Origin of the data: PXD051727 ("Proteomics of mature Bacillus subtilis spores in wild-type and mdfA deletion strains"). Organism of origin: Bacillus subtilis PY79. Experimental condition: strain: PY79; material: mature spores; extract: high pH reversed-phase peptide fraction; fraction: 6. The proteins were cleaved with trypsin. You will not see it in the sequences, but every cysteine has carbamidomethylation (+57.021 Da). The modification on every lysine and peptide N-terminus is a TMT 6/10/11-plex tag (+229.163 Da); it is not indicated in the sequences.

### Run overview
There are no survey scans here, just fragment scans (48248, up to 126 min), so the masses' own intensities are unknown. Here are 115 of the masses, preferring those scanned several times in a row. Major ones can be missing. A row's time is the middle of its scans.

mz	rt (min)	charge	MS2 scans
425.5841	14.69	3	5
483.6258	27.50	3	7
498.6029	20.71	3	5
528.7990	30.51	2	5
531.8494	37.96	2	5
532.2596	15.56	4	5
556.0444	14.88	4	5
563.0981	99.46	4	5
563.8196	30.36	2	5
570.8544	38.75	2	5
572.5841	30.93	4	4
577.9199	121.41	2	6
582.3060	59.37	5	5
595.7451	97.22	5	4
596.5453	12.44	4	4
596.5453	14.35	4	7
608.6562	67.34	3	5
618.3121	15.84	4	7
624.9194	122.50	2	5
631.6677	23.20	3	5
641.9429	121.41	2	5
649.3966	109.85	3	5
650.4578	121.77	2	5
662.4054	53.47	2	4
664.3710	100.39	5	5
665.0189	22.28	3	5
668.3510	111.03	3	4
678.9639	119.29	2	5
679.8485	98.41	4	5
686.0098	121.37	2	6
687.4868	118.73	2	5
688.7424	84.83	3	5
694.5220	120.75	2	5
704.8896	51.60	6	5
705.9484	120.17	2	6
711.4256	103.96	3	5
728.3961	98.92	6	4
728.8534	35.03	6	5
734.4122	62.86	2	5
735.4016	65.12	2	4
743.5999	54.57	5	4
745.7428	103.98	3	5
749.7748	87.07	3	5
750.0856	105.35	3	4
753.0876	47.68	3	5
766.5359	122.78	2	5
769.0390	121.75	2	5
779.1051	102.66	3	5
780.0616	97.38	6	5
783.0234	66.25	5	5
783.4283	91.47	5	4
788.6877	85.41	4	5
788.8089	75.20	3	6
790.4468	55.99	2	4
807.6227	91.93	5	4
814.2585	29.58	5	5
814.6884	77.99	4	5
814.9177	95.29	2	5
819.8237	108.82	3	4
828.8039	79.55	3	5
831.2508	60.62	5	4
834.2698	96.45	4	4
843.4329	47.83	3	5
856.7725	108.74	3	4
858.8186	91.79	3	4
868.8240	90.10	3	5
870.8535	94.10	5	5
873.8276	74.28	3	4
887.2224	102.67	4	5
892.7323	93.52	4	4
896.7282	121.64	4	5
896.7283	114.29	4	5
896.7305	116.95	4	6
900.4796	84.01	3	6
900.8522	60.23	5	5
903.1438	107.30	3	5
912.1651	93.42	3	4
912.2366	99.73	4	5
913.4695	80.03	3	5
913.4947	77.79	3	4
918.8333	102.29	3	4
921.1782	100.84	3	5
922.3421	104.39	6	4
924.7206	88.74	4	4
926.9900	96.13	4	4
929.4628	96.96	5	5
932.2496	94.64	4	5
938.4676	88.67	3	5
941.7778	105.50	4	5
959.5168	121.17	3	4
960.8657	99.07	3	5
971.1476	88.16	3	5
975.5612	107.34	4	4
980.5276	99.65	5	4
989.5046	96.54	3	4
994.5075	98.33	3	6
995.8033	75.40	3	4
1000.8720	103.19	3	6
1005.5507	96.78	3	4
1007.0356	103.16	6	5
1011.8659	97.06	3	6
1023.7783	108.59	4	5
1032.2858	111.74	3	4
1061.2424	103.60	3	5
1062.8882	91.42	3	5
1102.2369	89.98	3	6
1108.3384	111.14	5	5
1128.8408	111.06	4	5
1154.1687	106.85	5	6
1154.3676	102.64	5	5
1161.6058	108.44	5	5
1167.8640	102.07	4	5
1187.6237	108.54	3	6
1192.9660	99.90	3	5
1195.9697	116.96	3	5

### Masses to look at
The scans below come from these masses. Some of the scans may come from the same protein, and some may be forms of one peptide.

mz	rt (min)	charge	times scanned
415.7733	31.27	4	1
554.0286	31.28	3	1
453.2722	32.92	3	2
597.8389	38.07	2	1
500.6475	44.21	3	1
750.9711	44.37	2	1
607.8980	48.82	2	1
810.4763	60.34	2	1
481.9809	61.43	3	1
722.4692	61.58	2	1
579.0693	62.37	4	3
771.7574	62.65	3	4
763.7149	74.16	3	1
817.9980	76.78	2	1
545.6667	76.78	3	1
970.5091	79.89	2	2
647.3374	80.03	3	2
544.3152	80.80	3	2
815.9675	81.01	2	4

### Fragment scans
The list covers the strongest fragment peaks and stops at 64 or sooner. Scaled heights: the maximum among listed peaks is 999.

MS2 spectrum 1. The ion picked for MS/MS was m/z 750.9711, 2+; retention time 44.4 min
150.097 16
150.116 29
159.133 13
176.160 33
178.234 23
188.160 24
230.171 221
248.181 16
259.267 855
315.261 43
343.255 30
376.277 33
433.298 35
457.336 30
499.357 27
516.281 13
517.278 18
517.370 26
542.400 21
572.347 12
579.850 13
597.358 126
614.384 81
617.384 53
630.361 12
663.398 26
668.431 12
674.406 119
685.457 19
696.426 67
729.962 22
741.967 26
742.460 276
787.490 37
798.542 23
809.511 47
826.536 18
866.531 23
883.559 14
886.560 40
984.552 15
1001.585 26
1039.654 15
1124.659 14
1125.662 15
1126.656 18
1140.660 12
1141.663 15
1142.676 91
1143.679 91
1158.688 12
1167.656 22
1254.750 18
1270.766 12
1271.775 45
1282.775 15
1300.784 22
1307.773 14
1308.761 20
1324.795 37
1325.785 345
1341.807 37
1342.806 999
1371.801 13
Candidate: IRDVIGPSGK picked at isotope +1
Conf.: 99%
From: Polyribonucleotide nucleotidyltransferase (pnp, P50849)
Peak assignments: 376.277: y1 +K; 433.298: y2 +G; 617.384: y4 +PS; 674.406: y5 +G; 787.490: y6 +I; 886.560: y7 +V; 1001.585: y8 +D; 343.255: b1 +I; 499.357: b2 +R; 614.384: b3 +D; 826.536: b5 +VI; 883.559: b6 +G; 1124.659: b9 +PSG; 984.552: y8-NH3; 1140.660: y9-NH3; 597.358: b3-NH3; 696.426: b4-NH3; 809.511: b5-NH3; 866.531: b6-NH3; 315.261: a1; 798.542: a5; 230.171: whole tag; 1125.662: b9 M+1; 1141.663: y9-NH3 M+1

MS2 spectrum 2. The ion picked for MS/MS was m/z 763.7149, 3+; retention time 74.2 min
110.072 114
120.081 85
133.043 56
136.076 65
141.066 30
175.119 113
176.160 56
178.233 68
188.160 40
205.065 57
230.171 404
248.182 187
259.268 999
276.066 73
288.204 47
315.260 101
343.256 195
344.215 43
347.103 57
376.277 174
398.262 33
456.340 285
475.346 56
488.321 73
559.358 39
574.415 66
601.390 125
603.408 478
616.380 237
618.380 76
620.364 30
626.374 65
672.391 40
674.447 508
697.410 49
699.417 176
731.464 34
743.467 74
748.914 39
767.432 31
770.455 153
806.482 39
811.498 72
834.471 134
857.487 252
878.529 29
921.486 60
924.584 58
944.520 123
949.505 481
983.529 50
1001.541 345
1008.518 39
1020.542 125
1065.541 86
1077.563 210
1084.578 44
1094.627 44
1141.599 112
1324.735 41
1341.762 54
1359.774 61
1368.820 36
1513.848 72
Candidate: IIFACDAGM[Oxidation]GSSAM[Oxidation]GASILR
Conf.: 99%
From: PTS system mannitol-specific EIICB component (mtlA, P42956)
Peak assignments: 175.119: y1 +R; 288.204: y2 +L; 488.321: y4 +SI; 559.358: y5 +A; 616.380: y6 +G; 921.486: y9 +SAM[Oxidation]; 1008.518: y10 +S; 1065.541: y11 +G; 343.256: b1 +I; 456.340: b2 +I; 603.408: b3 +F; 674.447: b4 +A; 834.471: b5 +C; 949.505: b6 +D; 1020.542: b7 +A; 1077.563: b8 +G; 699.417: y7-CH4SO; 770.455: y8-CH4SO; 857.487: y9-CH4SO; 944.520: y10-CH4SO; 1001.541: y11-CH4SO; 315.260: a1; 806.482: a5; 205.065: GM[Oxidation] internal; 276.066: CD internal; 347.103: ACD internal; 120.081: F immonium; 133.043: C(cam) immonium; 230.171: whole tag

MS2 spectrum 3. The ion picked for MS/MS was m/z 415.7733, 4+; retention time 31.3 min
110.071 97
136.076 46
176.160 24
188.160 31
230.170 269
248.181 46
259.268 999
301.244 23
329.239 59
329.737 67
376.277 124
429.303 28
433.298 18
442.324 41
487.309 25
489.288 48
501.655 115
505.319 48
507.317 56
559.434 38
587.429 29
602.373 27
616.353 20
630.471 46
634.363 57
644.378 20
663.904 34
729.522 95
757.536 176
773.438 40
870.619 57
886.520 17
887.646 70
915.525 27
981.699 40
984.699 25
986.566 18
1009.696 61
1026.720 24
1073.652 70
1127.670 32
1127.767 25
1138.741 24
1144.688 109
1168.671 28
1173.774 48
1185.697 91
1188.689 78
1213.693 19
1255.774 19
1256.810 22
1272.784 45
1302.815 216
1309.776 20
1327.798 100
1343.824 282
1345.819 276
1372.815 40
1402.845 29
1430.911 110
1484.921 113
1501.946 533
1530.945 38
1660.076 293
Candidate: KAVLREEK
Conf.: 99%
From: Polyribonucleotide nucleotidyltransferase (pnp, P50849)
Peak assignments: 376.277: y1 +K; 505.319: y2 +E; 634.363: y3 +E; 1073.652: y7; 587.429: b1 +K; 329.737: b2++ +A; 757.536: b3 +V; 870.619: b4 +L; 1026.720: b5 +R; 487.309: y2-H2O; 616.353: y3-H2O; 773.438: y4-NH3; 886.520: y5-NH3; 1009.696: b5-NH3; 1138.741: b6-NH3; 559.434: a1; 630.471: a2; 1660.076: precursor; 230.170: whole tag

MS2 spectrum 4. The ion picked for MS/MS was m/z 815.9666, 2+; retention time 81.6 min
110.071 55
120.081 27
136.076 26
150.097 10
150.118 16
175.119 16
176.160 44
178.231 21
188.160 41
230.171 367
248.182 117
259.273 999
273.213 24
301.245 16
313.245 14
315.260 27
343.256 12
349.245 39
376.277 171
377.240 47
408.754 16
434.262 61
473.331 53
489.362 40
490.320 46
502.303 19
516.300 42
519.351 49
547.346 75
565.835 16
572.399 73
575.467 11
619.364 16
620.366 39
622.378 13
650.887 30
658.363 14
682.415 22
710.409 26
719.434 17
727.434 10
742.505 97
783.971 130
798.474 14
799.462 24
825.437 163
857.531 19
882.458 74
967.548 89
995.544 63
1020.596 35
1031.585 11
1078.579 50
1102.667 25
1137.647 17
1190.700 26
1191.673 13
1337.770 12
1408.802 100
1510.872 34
Candidate: FGLYDGIM[Oxidation]IK
Conf.: 99%
From: Probable nicotinate-nucleotide pyrophosphorylase [carboxylating] (nadC, P39666)
Peak assignments: 376.277: y1 +K; 489.362: y2 +I; 377.240: b1 +F; 434.262: b2 +G; 547.346: b3 +L; 710.409: b4 +Y; 825.437: b5 +D; 882.458: b6 +G; 995.544: b7 +I; 572.399: y3-CH4SO; 742.505: y5-CH4SO; 857.531: y6-CH4SO; 1020.596: y7-CH4SO; 1190.700: y9-CH4SO; 1078.579: b8-CH4SO; 1191.673: b9-CH4SO; 349.245: a1; 519.351: a3; 682.415: a4; 967.548: a7; 783.971: precursor-CH4SO++; 120.081: F immonium; 136.076: Y immonium; 230.171: whole tag

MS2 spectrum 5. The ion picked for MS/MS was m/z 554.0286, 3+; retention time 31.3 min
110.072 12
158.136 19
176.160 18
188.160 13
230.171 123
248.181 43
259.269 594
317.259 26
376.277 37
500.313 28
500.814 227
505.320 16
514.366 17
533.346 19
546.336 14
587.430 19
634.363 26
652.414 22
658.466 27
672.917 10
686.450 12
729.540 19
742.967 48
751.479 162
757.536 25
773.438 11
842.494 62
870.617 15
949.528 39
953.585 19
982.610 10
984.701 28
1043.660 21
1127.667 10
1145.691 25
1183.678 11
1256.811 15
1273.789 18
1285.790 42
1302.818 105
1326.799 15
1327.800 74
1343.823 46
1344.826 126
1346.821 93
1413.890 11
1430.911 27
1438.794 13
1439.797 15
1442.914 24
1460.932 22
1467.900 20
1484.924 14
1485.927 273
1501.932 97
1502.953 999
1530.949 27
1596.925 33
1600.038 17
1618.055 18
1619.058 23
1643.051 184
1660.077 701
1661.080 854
The same neutral mass as scan 3, at another charge and at about the same time. Recurring here: scan 3's b1, b3, b4, y1, y2 and y3.
Candidate: KAVLREEK
Conf.: 90%
From: Polyribonucleotide nucleotidyltransferase (pnp, P50849)
Peak assignments: 376.277: y1 +K; 505.320: y2 +E; 634.363: y3 +E; 587.430: b1 +K; 658.466: b2 +A; 757.536: b3 +V; 870.617: b4 +L; 773.438: y4-NH3; 729.540: a3; 1660.077: precursor; 230.171: whole tag; 1661.080: precursor M+1

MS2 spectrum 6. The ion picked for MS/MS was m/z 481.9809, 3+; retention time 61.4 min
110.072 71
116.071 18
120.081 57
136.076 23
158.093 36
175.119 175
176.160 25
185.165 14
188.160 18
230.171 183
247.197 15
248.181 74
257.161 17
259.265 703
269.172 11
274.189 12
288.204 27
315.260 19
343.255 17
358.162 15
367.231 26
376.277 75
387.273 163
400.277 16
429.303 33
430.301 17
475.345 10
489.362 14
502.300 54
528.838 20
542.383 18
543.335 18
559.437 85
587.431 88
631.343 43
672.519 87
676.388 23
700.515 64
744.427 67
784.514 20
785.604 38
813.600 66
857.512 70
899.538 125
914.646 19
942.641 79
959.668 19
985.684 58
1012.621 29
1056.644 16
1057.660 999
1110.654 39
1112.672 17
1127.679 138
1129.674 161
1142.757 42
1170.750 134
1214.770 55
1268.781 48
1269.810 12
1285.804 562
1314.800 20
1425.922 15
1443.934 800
Candidate: KIIEDLVR
Conf.: 99%
From: Polyribonucleotide nucleotidyltransferase (pnp, P50849)
Peak assignments: 175.119: y1 +R; 274.189: y2 +V; 387.273: y3 +L; 502.300: y4 +D; 631.343: y5 +E; 744.427: y6 +I; 857.512: y7 +I; 587.431: b1 +K; 700.515: b2 +I; 813.600: b3 +I; 942.641: b4 +E; 1057.660: b5 +D; 1170.750: b6 +L; 158.093: y1-NH3; 257.161: y2-NH3; 559.437: a1; 672.519: a2; 785.604: a3; 914.646: a4; 1142.757: a6; 1443.934: precursor; 358.162: IED internal; 230.171: whole tag

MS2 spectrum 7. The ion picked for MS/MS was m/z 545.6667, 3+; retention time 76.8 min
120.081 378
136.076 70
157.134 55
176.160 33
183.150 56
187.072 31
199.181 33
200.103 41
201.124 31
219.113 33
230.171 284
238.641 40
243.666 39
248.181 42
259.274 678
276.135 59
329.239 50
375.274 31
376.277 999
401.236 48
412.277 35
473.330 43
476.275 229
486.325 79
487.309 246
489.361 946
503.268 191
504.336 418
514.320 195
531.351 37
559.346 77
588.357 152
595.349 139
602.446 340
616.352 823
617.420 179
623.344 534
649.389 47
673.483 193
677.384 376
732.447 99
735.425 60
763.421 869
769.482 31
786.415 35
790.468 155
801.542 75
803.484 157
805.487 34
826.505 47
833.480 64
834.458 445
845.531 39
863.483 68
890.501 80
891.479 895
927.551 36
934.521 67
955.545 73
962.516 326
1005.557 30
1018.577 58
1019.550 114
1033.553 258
Candidate: SEGIFAGAAIIK
Conf.: 99%
From: Probable nicotinate-nucleotide pyrophosphorylase [carboxylating] (nadC, P39666)
Peak assignments: 376.277: y1 +K; 489.361: y2 +I; 602.446: y3 +I; 673.483: y4 +A; 801.542: y6 +GA; 503.268: b3 +SEG; 616.352: b4 +I; 763.421: b5 +F; 834.458: b6 +A; 891.479: b7 +G; 962.516: b8 +A; 1033.553: b9 +A; 588.357: a4; 735.425: a5; 863.483: a7; 934.521: a8; 1005.557: a9; 187.072: EG internal; 200.103: AGA internal; 219.113: FA internal; 276.135: FAG internal; 120.081: F immonium; 230.171: whole tag

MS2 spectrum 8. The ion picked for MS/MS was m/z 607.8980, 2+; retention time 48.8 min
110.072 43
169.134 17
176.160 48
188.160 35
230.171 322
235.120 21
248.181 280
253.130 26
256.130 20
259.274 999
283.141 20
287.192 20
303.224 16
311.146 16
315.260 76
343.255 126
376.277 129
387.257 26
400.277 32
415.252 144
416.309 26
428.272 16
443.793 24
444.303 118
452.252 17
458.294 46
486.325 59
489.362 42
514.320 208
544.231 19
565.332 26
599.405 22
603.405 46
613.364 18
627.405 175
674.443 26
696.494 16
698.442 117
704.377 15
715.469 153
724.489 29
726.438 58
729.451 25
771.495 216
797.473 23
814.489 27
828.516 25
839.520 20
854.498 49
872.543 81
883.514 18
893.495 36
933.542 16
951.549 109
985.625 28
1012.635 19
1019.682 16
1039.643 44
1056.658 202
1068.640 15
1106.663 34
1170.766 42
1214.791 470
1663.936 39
Candidate: LTPANIK
Conf.: 99%
From: Probable nicotinate-nucleotide pyrophosphorylase [carboxylating] (nadC, P39666)
Peak assignments: 376.277: y1 +K; 489.362: y2 +I; 603.405: y3 +N; 674.443: y4 +A; 771.495: y5 +P; 872.543: y6 +T; 343.255: b1 +L; 444.303: b2 +T; 726.438: b5 +PAN; 839.520: b6 +I; 315.260: a1; 416.309: a2; 698.442: a5; 1214.791: precursor; 230.171: whole tag

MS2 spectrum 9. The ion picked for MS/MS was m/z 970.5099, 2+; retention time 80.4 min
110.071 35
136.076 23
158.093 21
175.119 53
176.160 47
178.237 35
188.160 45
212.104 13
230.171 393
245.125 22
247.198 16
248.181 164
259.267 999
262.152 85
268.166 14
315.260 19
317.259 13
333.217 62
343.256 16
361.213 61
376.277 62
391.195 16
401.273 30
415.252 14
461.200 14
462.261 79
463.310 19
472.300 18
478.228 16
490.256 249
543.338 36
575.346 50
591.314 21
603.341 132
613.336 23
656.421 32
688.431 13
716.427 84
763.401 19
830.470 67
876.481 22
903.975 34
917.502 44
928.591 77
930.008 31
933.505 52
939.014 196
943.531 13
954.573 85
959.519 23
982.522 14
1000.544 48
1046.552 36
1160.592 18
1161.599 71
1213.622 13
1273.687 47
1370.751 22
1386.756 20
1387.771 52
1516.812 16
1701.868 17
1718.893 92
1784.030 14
Candidate: MEILNSM[Oxidation]LATLSESR
Conf.: 99%
From: Polyribonucleotide nucleotidyltransferase (pnp, P50849)
Peak assignments: 175.119: y1 +R; 262.152: y2 +S; 391.195: y3 +E; 478.228: y4 +S; 591.314: y5 +L; 763.401: y7 +AT; 876.481: y8 +L; 361.213: b1 +M; 490.256: b2 +E; 603.341: b3 +I; 716.427: b4 +L; 830.470: b5 +N; 917.502: b6 +S; 158.093: y1-NH3; 245.125: y2-NH3; 461.200: y4-NH3; 959.519: y9-CH4SO; 1046.552: y10-CH4SO; 1273.687: y12-CH4SO; 1000.544: b7-CH4SO; 1160.592: b8-NH3; 333.217: a1; 462.261: a2; 575.346: a3; 688.431: a4; 230.171: whole tag

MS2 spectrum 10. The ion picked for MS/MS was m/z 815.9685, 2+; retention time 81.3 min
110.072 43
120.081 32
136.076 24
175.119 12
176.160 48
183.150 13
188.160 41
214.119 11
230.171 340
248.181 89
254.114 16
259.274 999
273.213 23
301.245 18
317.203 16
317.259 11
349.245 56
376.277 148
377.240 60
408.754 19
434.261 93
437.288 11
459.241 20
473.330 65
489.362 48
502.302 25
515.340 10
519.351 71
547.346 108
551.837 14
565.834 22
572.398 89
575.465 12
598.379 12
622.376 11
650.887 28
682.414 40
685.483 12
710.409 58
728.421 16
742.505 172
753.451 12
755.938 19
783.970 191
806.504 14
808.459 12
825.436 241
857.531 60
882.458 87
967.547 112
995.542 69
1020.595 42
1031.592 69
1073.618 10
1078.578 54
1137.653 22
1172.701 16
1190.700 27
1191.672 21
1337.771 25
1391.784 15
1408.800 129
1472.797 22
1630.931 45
The same precursor as scan 4 and at about the same time. The peaks in common include scan 4's b2, b3, b4, b5, b6, b7, y1 and y2.
Candidate: FGLYDGIM[Oxidation]IK
Conf.: 99%
From: Probable nicotinate-nucleotide pyrophosphorylase [carboxylating] (nadC, P39666)
Peak assignments: 376.277: y1 +K; 489.362: y2 +I; 806.504: y5 +GIM[Oxidation]; 377.240: b1 +F; 434.261: b2 +G; 547.346: b3 +L; 710.409: b4 +Y; 825.436: b5 +D; 882.458: b6 +G; 995.542: b7 +I; 572.398: y3-CH4SO; 685.483: y4-CH4SO; 742.505: y5-CH4SO; 857.531: y6-CH4SO; 1020.595: y7-CH4SO; 1190.700: y9-CH4SO; 1078.578: b8-CH4SO; 1191.672: b9-CH4SO; 349.245: a1; 519.351: a3; 682.414: a4; 967.547: a7; 783.970: precursor-CH4SO++; 1630.931: precursor; 120.081: F immonium; 136.076: Y immonium; 230.171: whole tag

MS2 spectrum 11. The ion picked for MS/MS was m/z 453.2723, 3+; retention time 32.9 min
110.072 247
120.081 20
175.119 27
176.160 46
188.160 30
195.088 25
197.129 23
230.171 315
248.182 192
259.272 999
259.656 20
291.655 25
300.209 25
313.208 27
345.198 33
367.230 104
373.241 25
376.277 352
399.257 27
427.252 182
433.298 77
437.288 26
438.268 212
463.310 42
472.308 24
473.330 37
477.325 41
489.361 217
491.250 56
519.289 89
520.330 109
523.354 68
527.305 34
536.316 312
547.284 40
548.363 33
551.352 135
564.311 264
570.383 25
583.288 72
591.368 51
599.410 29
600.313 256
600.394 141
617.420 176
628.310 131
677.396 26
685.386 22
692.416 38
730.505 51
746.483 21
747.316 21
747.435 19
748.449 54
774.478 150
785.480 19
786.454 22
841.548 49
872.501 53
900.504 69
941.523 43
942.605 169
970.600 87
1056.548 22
Candidate: M[Oxidation]NHLQLK
Conf.: 99%
From: Probable nicotinate-nucleotide pyrophosphorylase [carboxylating] (nadC, P39666)
Peak assignments: 376.277: y1 +K; 489.361: y2 +L; 617.420: y3 +Q; 730.505: y4 +L; 491.250: b2 +M[Oxidation]N; 628.310: b3 +H; 599.410: y3-H2O; 600.394: y3-NH3; 427.252: b2-CH4SO; 564.311: b3-CH4SO; 677.396: b4-CH4SO; 600.313: a3; 110.072: H immonium; 230.171: whole tag

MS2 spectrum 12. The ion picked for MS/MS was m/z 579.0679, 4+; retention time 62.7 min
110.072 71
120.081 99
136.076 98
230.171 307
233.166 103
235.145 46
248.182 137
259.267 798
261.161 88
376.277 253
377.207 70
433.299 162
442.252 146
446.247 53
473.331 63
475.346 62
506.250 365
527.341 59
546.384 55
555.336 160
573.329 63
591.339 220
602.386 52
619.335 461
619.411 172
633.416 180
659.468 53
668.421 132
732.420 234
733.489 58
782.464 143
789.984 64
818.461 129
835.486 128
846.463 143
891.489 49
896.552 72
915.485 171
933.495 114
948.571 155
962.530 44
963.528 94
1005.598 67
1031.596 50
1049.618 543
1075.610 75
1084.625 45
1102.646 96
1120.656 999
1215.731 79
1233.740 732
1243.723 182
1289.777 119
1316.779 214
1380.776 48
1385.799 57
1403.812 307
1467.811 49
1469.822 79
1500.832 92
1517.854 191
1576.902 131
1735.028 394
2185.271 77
Candidate: M[Oxidation]EILNSM[Oxidation]LATLSESRK
Conf.: 99%
From: Polyribonucleotide nucleotidyltransferase (pnp, P50849)
Peak assignments: 376.277: y1 +K; 619.411: y3 +SR; 835.486: y5 +SE; 948.571: y6 +L; 1049.618: y7 +T; 1120.656: y8 +A; 1233.740: y9 +L; 1380.776: y10 +M[Oxidation]; 1467.811: y11 +S; 377.207: b1 +M[Oxidation]; 506.250: b2 +E; 619.335: b3 +I; 732.420: b4 +L; 846.463: b5 +N; 933.495: b6 +S; 602.386: y3-NH3; 818.461: y5-NH3; 1102.646: y8-H2O; 1215.731: y9-H2O; 1316.779: y10-CH4SO; 1403.812: y11-CH4SO; 1517.854: y12-CH4SO; 442.252: b2-CH4SO; 555.336: b3-CH4SO; 668.421: b4-CH4SO; 782.464: b5-CH4SO; 915.485: b6-H2O; 591.339: a3; 230.171: whole tag

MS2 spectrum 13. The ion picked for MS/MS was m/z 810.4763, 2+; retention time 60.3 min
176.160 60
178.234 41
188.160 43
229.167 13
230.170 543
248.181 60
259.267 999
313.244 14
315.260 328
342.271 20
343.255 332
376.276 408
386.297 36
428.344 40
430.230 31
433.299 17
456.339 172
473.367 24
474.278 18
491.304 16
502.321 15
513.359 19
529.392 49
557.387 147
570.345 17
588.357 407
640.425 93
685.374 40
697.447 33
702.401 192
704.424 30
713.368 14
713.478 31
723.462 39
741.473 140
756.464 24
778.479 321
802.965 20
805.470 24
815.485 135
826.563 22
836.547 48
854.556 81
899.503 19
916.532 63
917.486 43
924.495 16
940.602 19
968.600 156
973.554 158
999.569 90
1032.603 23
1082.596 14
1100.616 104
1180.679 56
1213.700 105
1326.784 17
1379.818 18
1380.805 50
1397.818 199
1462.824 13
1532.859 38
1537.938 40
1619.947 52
Candidate: ILTM[Oxidation]TINPDK
Conf.: 99%
From: Polyribonucleotide nucleotidyltransferase (pnp, P50849)
Peak assignments: 376.276: y1 +K; 491.304: y2 +D; 588.357: y3 +P; 702.401: y4 +N; 815.485: y5 +I; 916.532: y6 +T; 343.255: b1 +I; 456.339: b2 +L; 557.387: b3 +T; 704.424: b4 +M[Oxidation]; 805.470: b5 +T; 1032.603: b7 +IN; 474.278: y2-NH3; 570.345: y3-H2O; 685.374: y4-NH3; 899.503: y6-NH3; 999.569: y7-CH4SO; 1100.616: y8-CH4SO; 1213.700: y9-CH4SO; 640.425: b4-CH4SO; 741.473: b5-CH4SO; 854.556: b6-CH4SO; 968.600: b7-CH4SO; 1180.679: b9-CH4SO; 315.260: a1; 428.344: a2; 529.392: a3; 778.479: precursor-CH4SO++; 1619.947: precursor; 230.170: whole tag

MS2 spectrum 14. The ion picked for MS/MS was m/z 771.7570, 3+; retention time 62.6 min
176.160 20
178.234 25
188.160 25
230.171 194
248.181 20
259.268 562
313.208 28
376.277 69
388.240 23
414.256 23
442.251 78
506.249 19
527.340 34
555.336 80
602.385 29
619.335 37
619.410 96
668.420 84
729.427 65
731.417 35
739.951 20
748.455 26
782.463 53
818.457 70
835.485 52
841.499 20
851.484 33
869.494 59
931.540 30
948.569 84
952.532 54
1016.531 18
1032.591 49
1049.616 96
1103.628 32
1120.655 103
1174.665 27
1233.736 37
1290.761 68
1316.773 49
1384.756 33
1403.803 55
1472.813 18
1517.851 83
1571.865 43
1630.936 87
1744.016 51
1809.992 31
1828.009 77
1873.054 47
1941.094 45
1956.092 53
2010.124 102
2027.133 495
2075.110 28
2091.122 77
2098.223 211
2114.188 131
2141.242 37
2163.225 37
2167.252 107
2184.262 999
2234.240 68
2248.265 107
Same neutral mass as scan 12, in a different charge state and at about the same time. Recurring here: that scan's b3, y1, y3, y5, y6, y7, y8 and y9.
Candidate: M[Oxidation]EILNSM[Oxidation]LATLSESRK
Conf.: 99%
From: Polyribonucleotide nucleotidyltransferase (pnp, P50849)
Peak assignments: 376.277: y1 +K; 619.410: y3 +SR; 748.455: y4 +E; 835.485: y5 +S; 948.569: y6 +L; 1049.616: y7 +T; 1120.655: y8 +A; 1233.736: y9 +L; 506.249: b2 +M[Oxidation]E; 619.335: b3 +I; 602.385: y3-NH3; 818.457: y5-NH3; 931.540: y6-NH3; 1032.591: y7-NH3; 1103.628: y8-NH3; 1316.773: y10-CH4SO; 1403.803: y11-CH4SO; 1517.851: y12-CH4SO; 1630.936: y13-CH4SO; 1744.016: y14-CH4SO; 1873.054: y15-CH4SO; 442.251: b2-CH4SO; 555.336: b3-CH4SO; 668.420: b4-CH4SO; 782.463: b5-CH4SO; 869.494: b6-CH4SO; 1016.531: b7-CH4SO; 230.171: whole tag

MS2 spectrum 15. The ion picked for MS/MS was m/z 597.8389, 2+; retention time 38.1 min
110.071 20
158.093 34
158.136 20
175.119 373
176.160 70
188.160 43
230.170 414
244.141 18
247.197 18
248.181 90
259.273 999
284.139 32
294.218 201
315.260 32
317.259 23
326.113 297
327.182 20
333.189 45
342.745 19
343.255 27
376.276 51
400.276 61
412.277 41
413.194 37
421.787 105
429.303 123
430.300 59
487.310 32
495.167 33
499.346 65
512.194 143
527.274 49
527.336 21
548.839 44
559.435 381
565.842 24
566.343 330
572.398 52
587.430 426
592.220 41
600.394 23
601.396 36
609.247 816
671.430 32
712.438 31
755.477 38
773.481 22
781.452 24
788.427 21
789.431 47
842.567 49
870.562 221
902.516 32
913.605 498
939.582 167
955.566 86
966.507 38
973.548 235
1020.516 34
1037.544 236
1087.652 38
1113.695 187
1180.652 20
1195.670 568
Candidate: LSGIATM[Oxidation]TR
Conf.: 90%
From: Probable nicotinate-nucleotide pyrophosphorylase [carboxylating] (nadC, P39666)
Peak assignments: 175.119: y1 +R; 343.255: b1 +L; 487.310: b3 +SG; 600.394: b4 +I; 671.430: b5 +A; 158.093: y1-NH3; 788.427: y8-CH4SO; 412.277: b2-H2O; 315.260: a1; 572.398: a4; 565.842: precursor-CH4SO++; 230.170: whole tag

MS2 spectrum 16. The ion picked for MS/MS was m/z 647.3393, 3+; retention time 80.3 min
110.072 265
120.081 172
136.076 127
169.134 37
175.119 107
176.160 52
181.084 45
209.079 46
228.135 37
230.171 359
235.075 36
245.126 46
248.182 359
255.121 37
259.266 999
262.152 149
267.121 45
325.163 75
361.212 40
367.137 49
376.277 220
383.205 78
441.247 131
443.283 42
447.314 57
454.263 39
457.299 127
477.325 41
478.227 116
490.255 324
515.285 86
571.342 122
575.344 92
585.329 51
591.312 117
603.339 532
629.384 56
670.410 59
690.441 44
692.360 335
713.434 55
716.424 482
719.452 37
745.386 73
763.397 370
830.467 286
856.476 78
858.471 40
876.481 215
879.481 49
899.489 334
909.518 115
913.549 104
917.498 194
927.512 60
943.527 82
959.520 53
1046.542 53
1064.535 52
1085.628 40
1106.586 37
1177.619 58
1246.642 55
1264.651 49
Same neutral mass as scan 9, at another charge and at about the same time. The peaks in common include that scan's b5, b6, y1, y2, y4, y5, y7 and y8.
Candidate: MEILNSM[Oxidation]LATLSESR
Conf.: 99%
From: Polyribonucleotide nucleotidyltransferase (pnp, P50849)
Peak assignments: 175.119: y1 +R; 262.152: y2 +S; 478.227: y4 +SE; 591.312: y5 +L; 692.360: y6 +T; 763.397: y7 +A; 876.481: y8 +L; 361.212: b1 +M; 490.255: b2 +E; 603.339: b3 +I; 716.424: b4 +L; 830.467: b5 +N; 917.498: b6 +S; 1064.535: b7 +M[Oxidation]; 1177.619: b8 +L; 245.126: y2-NH3; 745.386: y7-H2O; 858.471: y8-H2O; 959.520: y9-CH4SO; 585.329: b3-H2O; 899.489: b6-H2O; 575.344: a3; 228.135: LN internal; 235.075: SM[Oxidation] internal; 230.171: whole tag

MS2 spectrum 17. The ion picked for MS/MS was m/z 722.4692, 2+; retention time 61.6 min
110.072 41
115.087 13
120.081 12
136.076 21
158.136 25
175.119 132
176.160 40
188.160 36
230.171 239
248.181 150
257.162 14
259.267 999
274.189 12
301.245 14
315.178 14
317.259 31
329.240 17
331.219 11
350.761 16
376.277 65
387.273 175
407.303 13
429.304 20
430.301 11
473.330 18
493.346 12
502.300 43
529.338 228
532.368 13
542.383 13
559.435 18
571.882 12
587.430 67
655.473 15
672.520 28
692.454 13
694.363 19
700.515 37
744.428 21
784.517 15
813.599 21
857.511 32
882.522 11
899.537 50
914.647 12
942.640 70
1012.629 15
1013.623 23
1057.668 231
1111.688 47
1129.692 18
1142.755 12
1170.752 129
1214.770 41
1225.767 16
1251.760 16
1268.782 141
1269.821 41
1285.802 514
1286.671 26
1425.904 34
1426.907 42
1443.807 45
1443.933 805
The same neutral mass as scan 6, in a different charge state and at about the same time. Recurring here: scan 6's b5, b6, y1, y2, y3, y4, y6 and y7.
Candidate: KIIEDLVR
Conf.: 99%
From: Polyribonucleotide nucleotidyltransferase (pnp, P50849)
Peak assignments: 175.119: y1 +R; 274.189: y2 +V; 387.273: y3 +L; 502.300: y4 +D; 744.428: y6 +IE; 857.511: y7 +I; 587.430: b1 +K; 700.515: b2 +I; 813.599: b3 +I; 942.640: b4 +E; 1057.668: b5 +D; 529.338: b5++; 1170.752: b6 +L; 1269.821: b7 +V; 257.162: y2-NH3; 559.435: a1; 672.520: a2; 914.647: a4; 1142.755: a6; 1443.933: precursor; 230.171: whole tag

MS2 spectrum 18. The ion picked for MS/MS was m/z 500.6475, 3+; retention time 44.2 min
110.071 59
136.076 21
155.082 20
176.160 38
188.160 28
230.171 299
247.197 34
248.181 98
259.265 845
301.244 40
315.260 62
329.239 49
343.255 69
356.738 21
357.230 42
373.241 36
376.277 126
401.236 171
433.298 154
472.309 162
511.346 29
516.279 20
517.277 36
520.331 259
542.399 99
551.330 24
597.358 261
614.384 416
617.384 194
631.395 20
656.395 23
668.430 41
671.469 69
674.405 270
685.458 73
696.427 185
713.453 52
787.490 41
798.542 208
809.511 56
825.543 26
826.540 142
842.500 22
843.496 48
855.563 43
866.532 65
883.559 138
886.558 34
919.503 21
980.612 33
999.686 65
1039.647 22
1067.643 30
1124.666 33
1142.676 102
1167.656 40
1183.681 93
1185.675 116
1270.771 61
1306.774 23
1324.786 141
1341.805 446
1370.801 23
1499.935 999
Candidate: IRDVIGPSGK
Conf.: 99%
From: Polyribonucleotide nucleotidyltransferase (pnp, P50849)
Peak assignments: 376.277: y1 +K; 433.298: y2 +G; 520.331: y3 +S; 617.384: y4 +P; 674.405: y5 +G; 787.490: y6 +I; 886.558: y7 +V; 343.255: b1 +I; 614.384: b3 +RD; 713.453: b4 +V; 357.230: b4++; 826.540: b5 +I; 883.559: b6 +G; 980.612: b7 +P; 1067.643: b8 +S; 1124.666: b9 +G; 656.395: y5-H2O; 597.358: b3-NH3; 696.427: b4-NH3; 809.511: b5-NH3; 866.532: b6-NH3; 315.260: a1; 685.458: a4; 798.542: a5; 855.563: a6; 1039.647: a8; 1499.935: precursor; 230.171: whole tag

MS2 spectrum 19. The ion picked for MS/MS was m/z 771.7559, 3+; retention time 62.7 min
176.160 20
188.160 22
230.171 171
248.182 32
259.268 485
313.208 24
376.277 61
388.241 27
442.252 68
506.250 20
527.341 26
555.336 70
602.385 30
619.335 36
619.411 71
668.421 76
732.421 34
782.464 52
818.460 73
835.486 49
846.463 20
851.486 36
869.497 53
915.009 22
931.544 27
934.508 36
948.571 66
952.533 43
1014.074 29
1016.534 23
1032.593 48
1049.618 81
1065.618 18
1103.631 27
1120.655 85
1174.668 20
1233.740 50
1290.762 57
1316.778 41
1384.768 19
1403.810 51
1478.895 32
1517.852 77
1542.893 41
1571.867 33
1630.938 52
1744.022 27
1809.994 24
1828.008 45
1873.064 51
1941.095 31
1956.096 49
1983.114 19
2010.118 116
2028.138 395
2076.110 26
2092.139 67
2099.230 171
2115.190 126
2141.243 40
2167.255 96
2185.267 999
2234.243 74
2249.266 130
The same precursor as scan 14 and at about the same time. The peaks in common include that scan's b3, y1, y3, y5, y6, y7, y8 and y9.
Candidate: M[Oxidation]EILNSM[Oxidation]LATLSESRK
Conf.: 99%
From: Polyribonucleotide nucleotidyltransferase (pnp, P50849)
Peak assignments: 376.277: y1 +K; 619.411: y3 +SR; 835.486: y5 +SE; 948.571: y6 +L; 1049.618: y7 +T; 1120.655: y8 +A; 1233.740: y9 +L; 506.250: b2 +M[Oxidation]E; 619.335: b3 +I; 732.421: b4 +L; 846.463: b5 +N; 602.385: y3-NH3; 818.460: y5-NH3; 931.544: y6-NH3; 1032.593: y7-NH3; 1103.631: y8-NH3; 1316.778: y10-CH4SO; 1403.810: y11-CH4SO; 1517.852: y12-CH4SO; 1630.938: y13-CH4SO; 1744.022: y14-CH4SO; 1873.064: y15-CH4SO; 442.252: b2-CH4SO; 555.336: b3-CH4SO; 668.421: b4-CH4SO; 782.464: b5-CH4SO; 869.497: b6-CH4SO; 1016.534: b7-CH4SO; 230.171: whole tag

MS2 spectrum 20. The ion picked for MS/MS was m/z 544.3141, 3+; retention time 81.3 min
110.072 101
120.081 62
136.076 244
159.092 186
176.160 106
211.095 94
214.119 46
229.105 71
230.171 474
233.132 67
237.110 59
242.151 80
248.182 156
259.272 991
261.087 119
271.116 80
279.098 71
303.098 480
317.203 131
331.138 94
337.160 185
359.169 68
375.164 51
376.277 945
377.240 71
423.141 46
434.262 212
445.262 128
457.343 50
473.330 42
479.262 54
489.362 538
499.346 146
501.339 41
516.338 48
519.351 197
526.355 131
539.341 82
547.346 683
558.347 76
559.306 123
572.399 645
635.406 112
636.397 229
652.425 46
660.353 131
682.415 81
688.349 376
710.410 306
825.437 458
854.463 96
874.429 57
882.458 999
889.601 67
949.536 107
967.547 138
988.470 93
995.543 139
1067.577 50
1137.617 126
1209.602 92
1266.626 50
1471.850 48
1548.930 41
Same neutral mass as scan 4, in a different charge state and at about the same time. Shared peaks include scan 4's b2, b3, b4, b5, b6, b7, y1 and y2.
Candidate: FGLYDGIM[Oxidation]IK
Conf.: 99%
From: Probable nicotinate-nucleotide pyrophosphorylase [carboxylating] (nadC, P39666)
Peak assignments: 376.277: y1 +K; 489.362: y2 +I; 636.397: y3 +M[Oxidation]; 377.240: b1 +F; 434.262: b2 +G; 547.346: b3 +L; 710.410: b4 +Y; 825.437: b5 +D; 882.458: b6 +G; 995.543: b7 +I; 572.399: y3-CH4SO; 1067.577: y7-NH3; 519.351: a3; 682.415: a4; 854.463: a6; 967.547: a7; 279.098: YD internal; 120.081: F immonium; 136.076: Y immonium; 230.171: whole tag

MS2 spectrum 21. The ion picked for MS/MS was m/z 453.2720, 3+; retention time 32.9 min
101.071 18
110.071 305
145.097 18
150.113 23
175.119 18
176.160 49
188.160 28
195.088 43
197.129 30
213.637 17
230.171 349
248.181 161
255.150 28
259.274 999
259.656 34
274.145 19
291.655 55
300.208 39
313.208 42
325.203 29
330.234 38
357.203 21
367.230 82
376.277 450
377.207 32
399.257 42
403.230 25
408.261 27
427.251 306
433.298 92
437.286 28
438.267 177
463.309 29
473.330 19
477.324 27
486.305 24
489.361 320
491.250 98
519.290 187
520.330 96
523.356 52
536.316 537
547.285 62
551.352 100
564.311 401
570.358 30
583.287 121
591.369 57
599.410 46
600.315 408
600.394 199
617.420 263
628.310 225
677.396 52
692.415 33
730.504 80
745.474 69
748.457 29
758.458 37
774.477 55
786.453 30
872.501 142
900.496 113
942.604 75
The same precursor as scan 11 and at about the same time. Recurring here: that scan's b2, b3, y1, y2, y3 and y4.
Candidate: M[Oxidation]NHLQLK
Conf.: 99%
From: Probable nicotinate-nucleotide pyrophosphorylase [carboxylating] (nadC, P39666)
Peak assignments: 376.277: y1 +K; 489.361: y2 +L; 617.420: y3 +Q; 730.504: y4 +L; 377.207: b1 +M[Oxidation]; 491.250: b2 +N; 628.310: b3 +H; 599.410: y3-H2O; 600.394: y3-NH3; 427.251: b2-CH4SO; 564.311: b3-CH4SO; 677.396: b4-CH4SO; 600.315: a3; 101.071: Q immonium; 110.071: H immonium; 230.171: whole tag

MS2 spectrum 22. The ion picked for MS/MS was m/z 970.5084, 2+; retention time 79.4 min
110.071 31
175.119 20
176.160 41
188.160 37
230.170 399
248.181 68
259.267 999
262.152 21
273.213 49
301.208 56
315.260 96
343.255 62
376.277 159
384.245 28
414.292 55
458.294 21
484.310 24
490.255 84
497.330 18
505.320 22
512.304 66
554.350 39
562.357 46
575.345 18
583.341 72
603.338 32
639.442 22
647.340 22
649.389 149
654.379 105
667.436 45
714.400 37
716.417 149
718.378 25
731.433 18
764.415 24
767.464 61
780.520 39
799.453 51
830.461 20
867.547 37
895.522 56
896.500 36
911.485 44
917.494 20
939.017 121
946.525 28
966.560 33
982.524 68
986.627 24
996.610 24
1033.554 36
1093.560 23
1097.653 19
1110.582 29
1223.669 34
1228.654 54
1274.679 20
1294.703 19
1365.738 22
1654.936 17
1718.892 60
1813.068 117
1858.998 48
The same precursor as scan 9. The peaks in common include scan 9's b2, b3, b4, b5, b6, y1 and y2.
Candidate: MEILNSM[Oxidation]LATLSESR
Conf.: 90%
From: Polyribonucleotide nucleotidyltransferase (pnp, P50849)
Peak assignments: 175.119: y1 +R; 262.152: y2 +S; 490.255: b2 +ME; 603.338: b3 +I; 716.417: b4 +L; 830.461: b5 +N; 917.494: b6 +S; 575.345: a3; 230.170: whole tag
Probably mixed in: AM[Oxidation]QAALQAFDSWK (2+), giving 376.277: y1; 562.357: y2; 647.340: b4; 649.389: y3; 718.378: b5; 764.415: y4; 911.485: y5; 982.524: y6; 1110.582: y7; 1223.669: y8; 1294.703: y9; 1365.738: y10

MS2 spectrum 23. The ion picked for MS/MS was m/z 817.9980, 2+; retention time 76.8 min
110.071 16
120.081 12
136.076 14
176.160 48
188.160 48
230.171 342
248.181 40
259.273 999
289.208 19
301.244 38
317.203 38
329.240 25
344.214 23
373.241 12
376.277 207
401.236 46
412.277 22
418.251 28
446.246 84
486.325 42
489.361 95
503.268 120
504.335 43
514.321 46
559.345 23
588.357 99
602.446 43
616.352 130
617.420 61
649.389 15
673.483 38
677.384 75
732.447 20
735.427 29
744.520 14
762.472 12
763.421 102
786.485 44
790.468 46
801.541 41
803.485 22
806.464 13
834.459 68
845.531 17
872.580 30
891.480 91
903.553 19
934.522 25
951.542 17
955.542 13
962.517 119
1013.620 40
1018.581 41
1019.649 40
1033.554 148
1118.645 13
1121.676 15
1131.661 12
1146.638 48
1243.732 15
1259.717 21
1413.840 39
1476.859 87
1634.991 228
Same neutral mass as scan 7, in a different charge state and at about the same time. Shared peaks include that scan's b7, b8, b9, y1, y2, y3, y4 and y6.
Candidate: SEGIFAGAAIIK
Conf.: 99%
From: Probable nicotinate-nucleotide pyrophosphorylase [carboxylating] (nadC, P39666)
Peak assignments: 376.277: y1 +K; 489.361: y2 +I; 602.446: y3 +I; 673.483: y4 +A; 744.520: y5 +A; 801.541: y6 +G; 872.580: y7 +A; 1019.649: y8 +F; 317.203: b1 +S; 446.246: b2 +E; 503.268: b3 +G; 616.352: b4 +I; 763.421: b5 +F; 834.459: b6 +A; 891.480: b7 +G; 962.517: b8 +A; 1033.554: b9 +A; 1146.638: b10 +I; 1259.717: b11 +I; 289.208: a1; 418.251: a2; 588.357: a4; 735.427: a5; 806.464: a6; 934.522: a8; 1118.645: a10; 1634.991: precursor; 120.081: F immonium; 230.171: whole tag

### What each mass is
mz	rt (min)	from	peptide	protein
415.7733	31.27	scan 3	KAVLREEK	pnp
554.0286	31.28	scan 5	KAVLREEK	pnp
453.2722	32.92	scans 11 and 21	M[Oxidation]NHLQLK	nadC
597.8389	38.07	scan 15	LSGIATM[Oxidation]TR	nadC
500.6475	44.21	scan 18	IRDVIGPSGK	pnp
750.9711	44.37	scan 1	IRDVIGPSGK picked at isotope +1	pnp
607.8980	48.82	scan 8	LTPANIK	nadC
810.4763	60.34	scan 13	ILTM[Oxidation]TINPDK	pnp
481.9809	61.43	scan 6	KIIEDLVR	pnp
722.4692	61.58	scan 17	KIIEDLVR	pnp
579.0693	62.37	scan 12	M[Oxidation]EILNSM[Oxidation]LATLSESRK	pnp
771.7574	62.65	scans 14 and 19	M[Oxidation]EILNSM[Oxidation]LATLSESRK	pnp
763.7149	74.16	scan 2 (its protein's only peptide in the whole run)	IIFACDAGM[Oxidation]GSSAM[Oxidation]GASILR	mtlA (rests on one peptide)
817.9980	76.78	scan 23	SEGIFAGAAIIK	nadC
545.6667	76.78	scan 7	SEGIFAGAAIIK	nadC
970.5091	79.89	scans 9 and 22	MEILNSM[Oxidation]LATLSESR	pnp
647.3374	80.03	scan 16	MEILNSM[Oxidation]LATLSESR	pnp
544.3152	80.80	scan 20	FGLYDGIM[Oxidation]IK	nadC
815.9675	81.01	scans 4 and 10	FGLYDGIM[Oxidation]IK	nadC

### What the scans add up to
- Scans 1, 3, 5, 6, 9, 12, 13, 14, 16, 17, 18, 19 and 22: 6 peptides of Polyribonucleotide nucleotidyltransferase (pnp, P50849). These scans cover residues 532-547, 556-575, 611-618 and 691-698 of its 705 residues.
- Scans 4, 7, 8, 10, 11, 15, 20, 21 and 23: 5 peptides of Probable nicotinate-nucleotide pyrophosphorylase [carboxylating] (nadC, P39666). These scans cover residues 1-7, 42-53, 105-113, 154-163 and 227-233 of its 289 residues.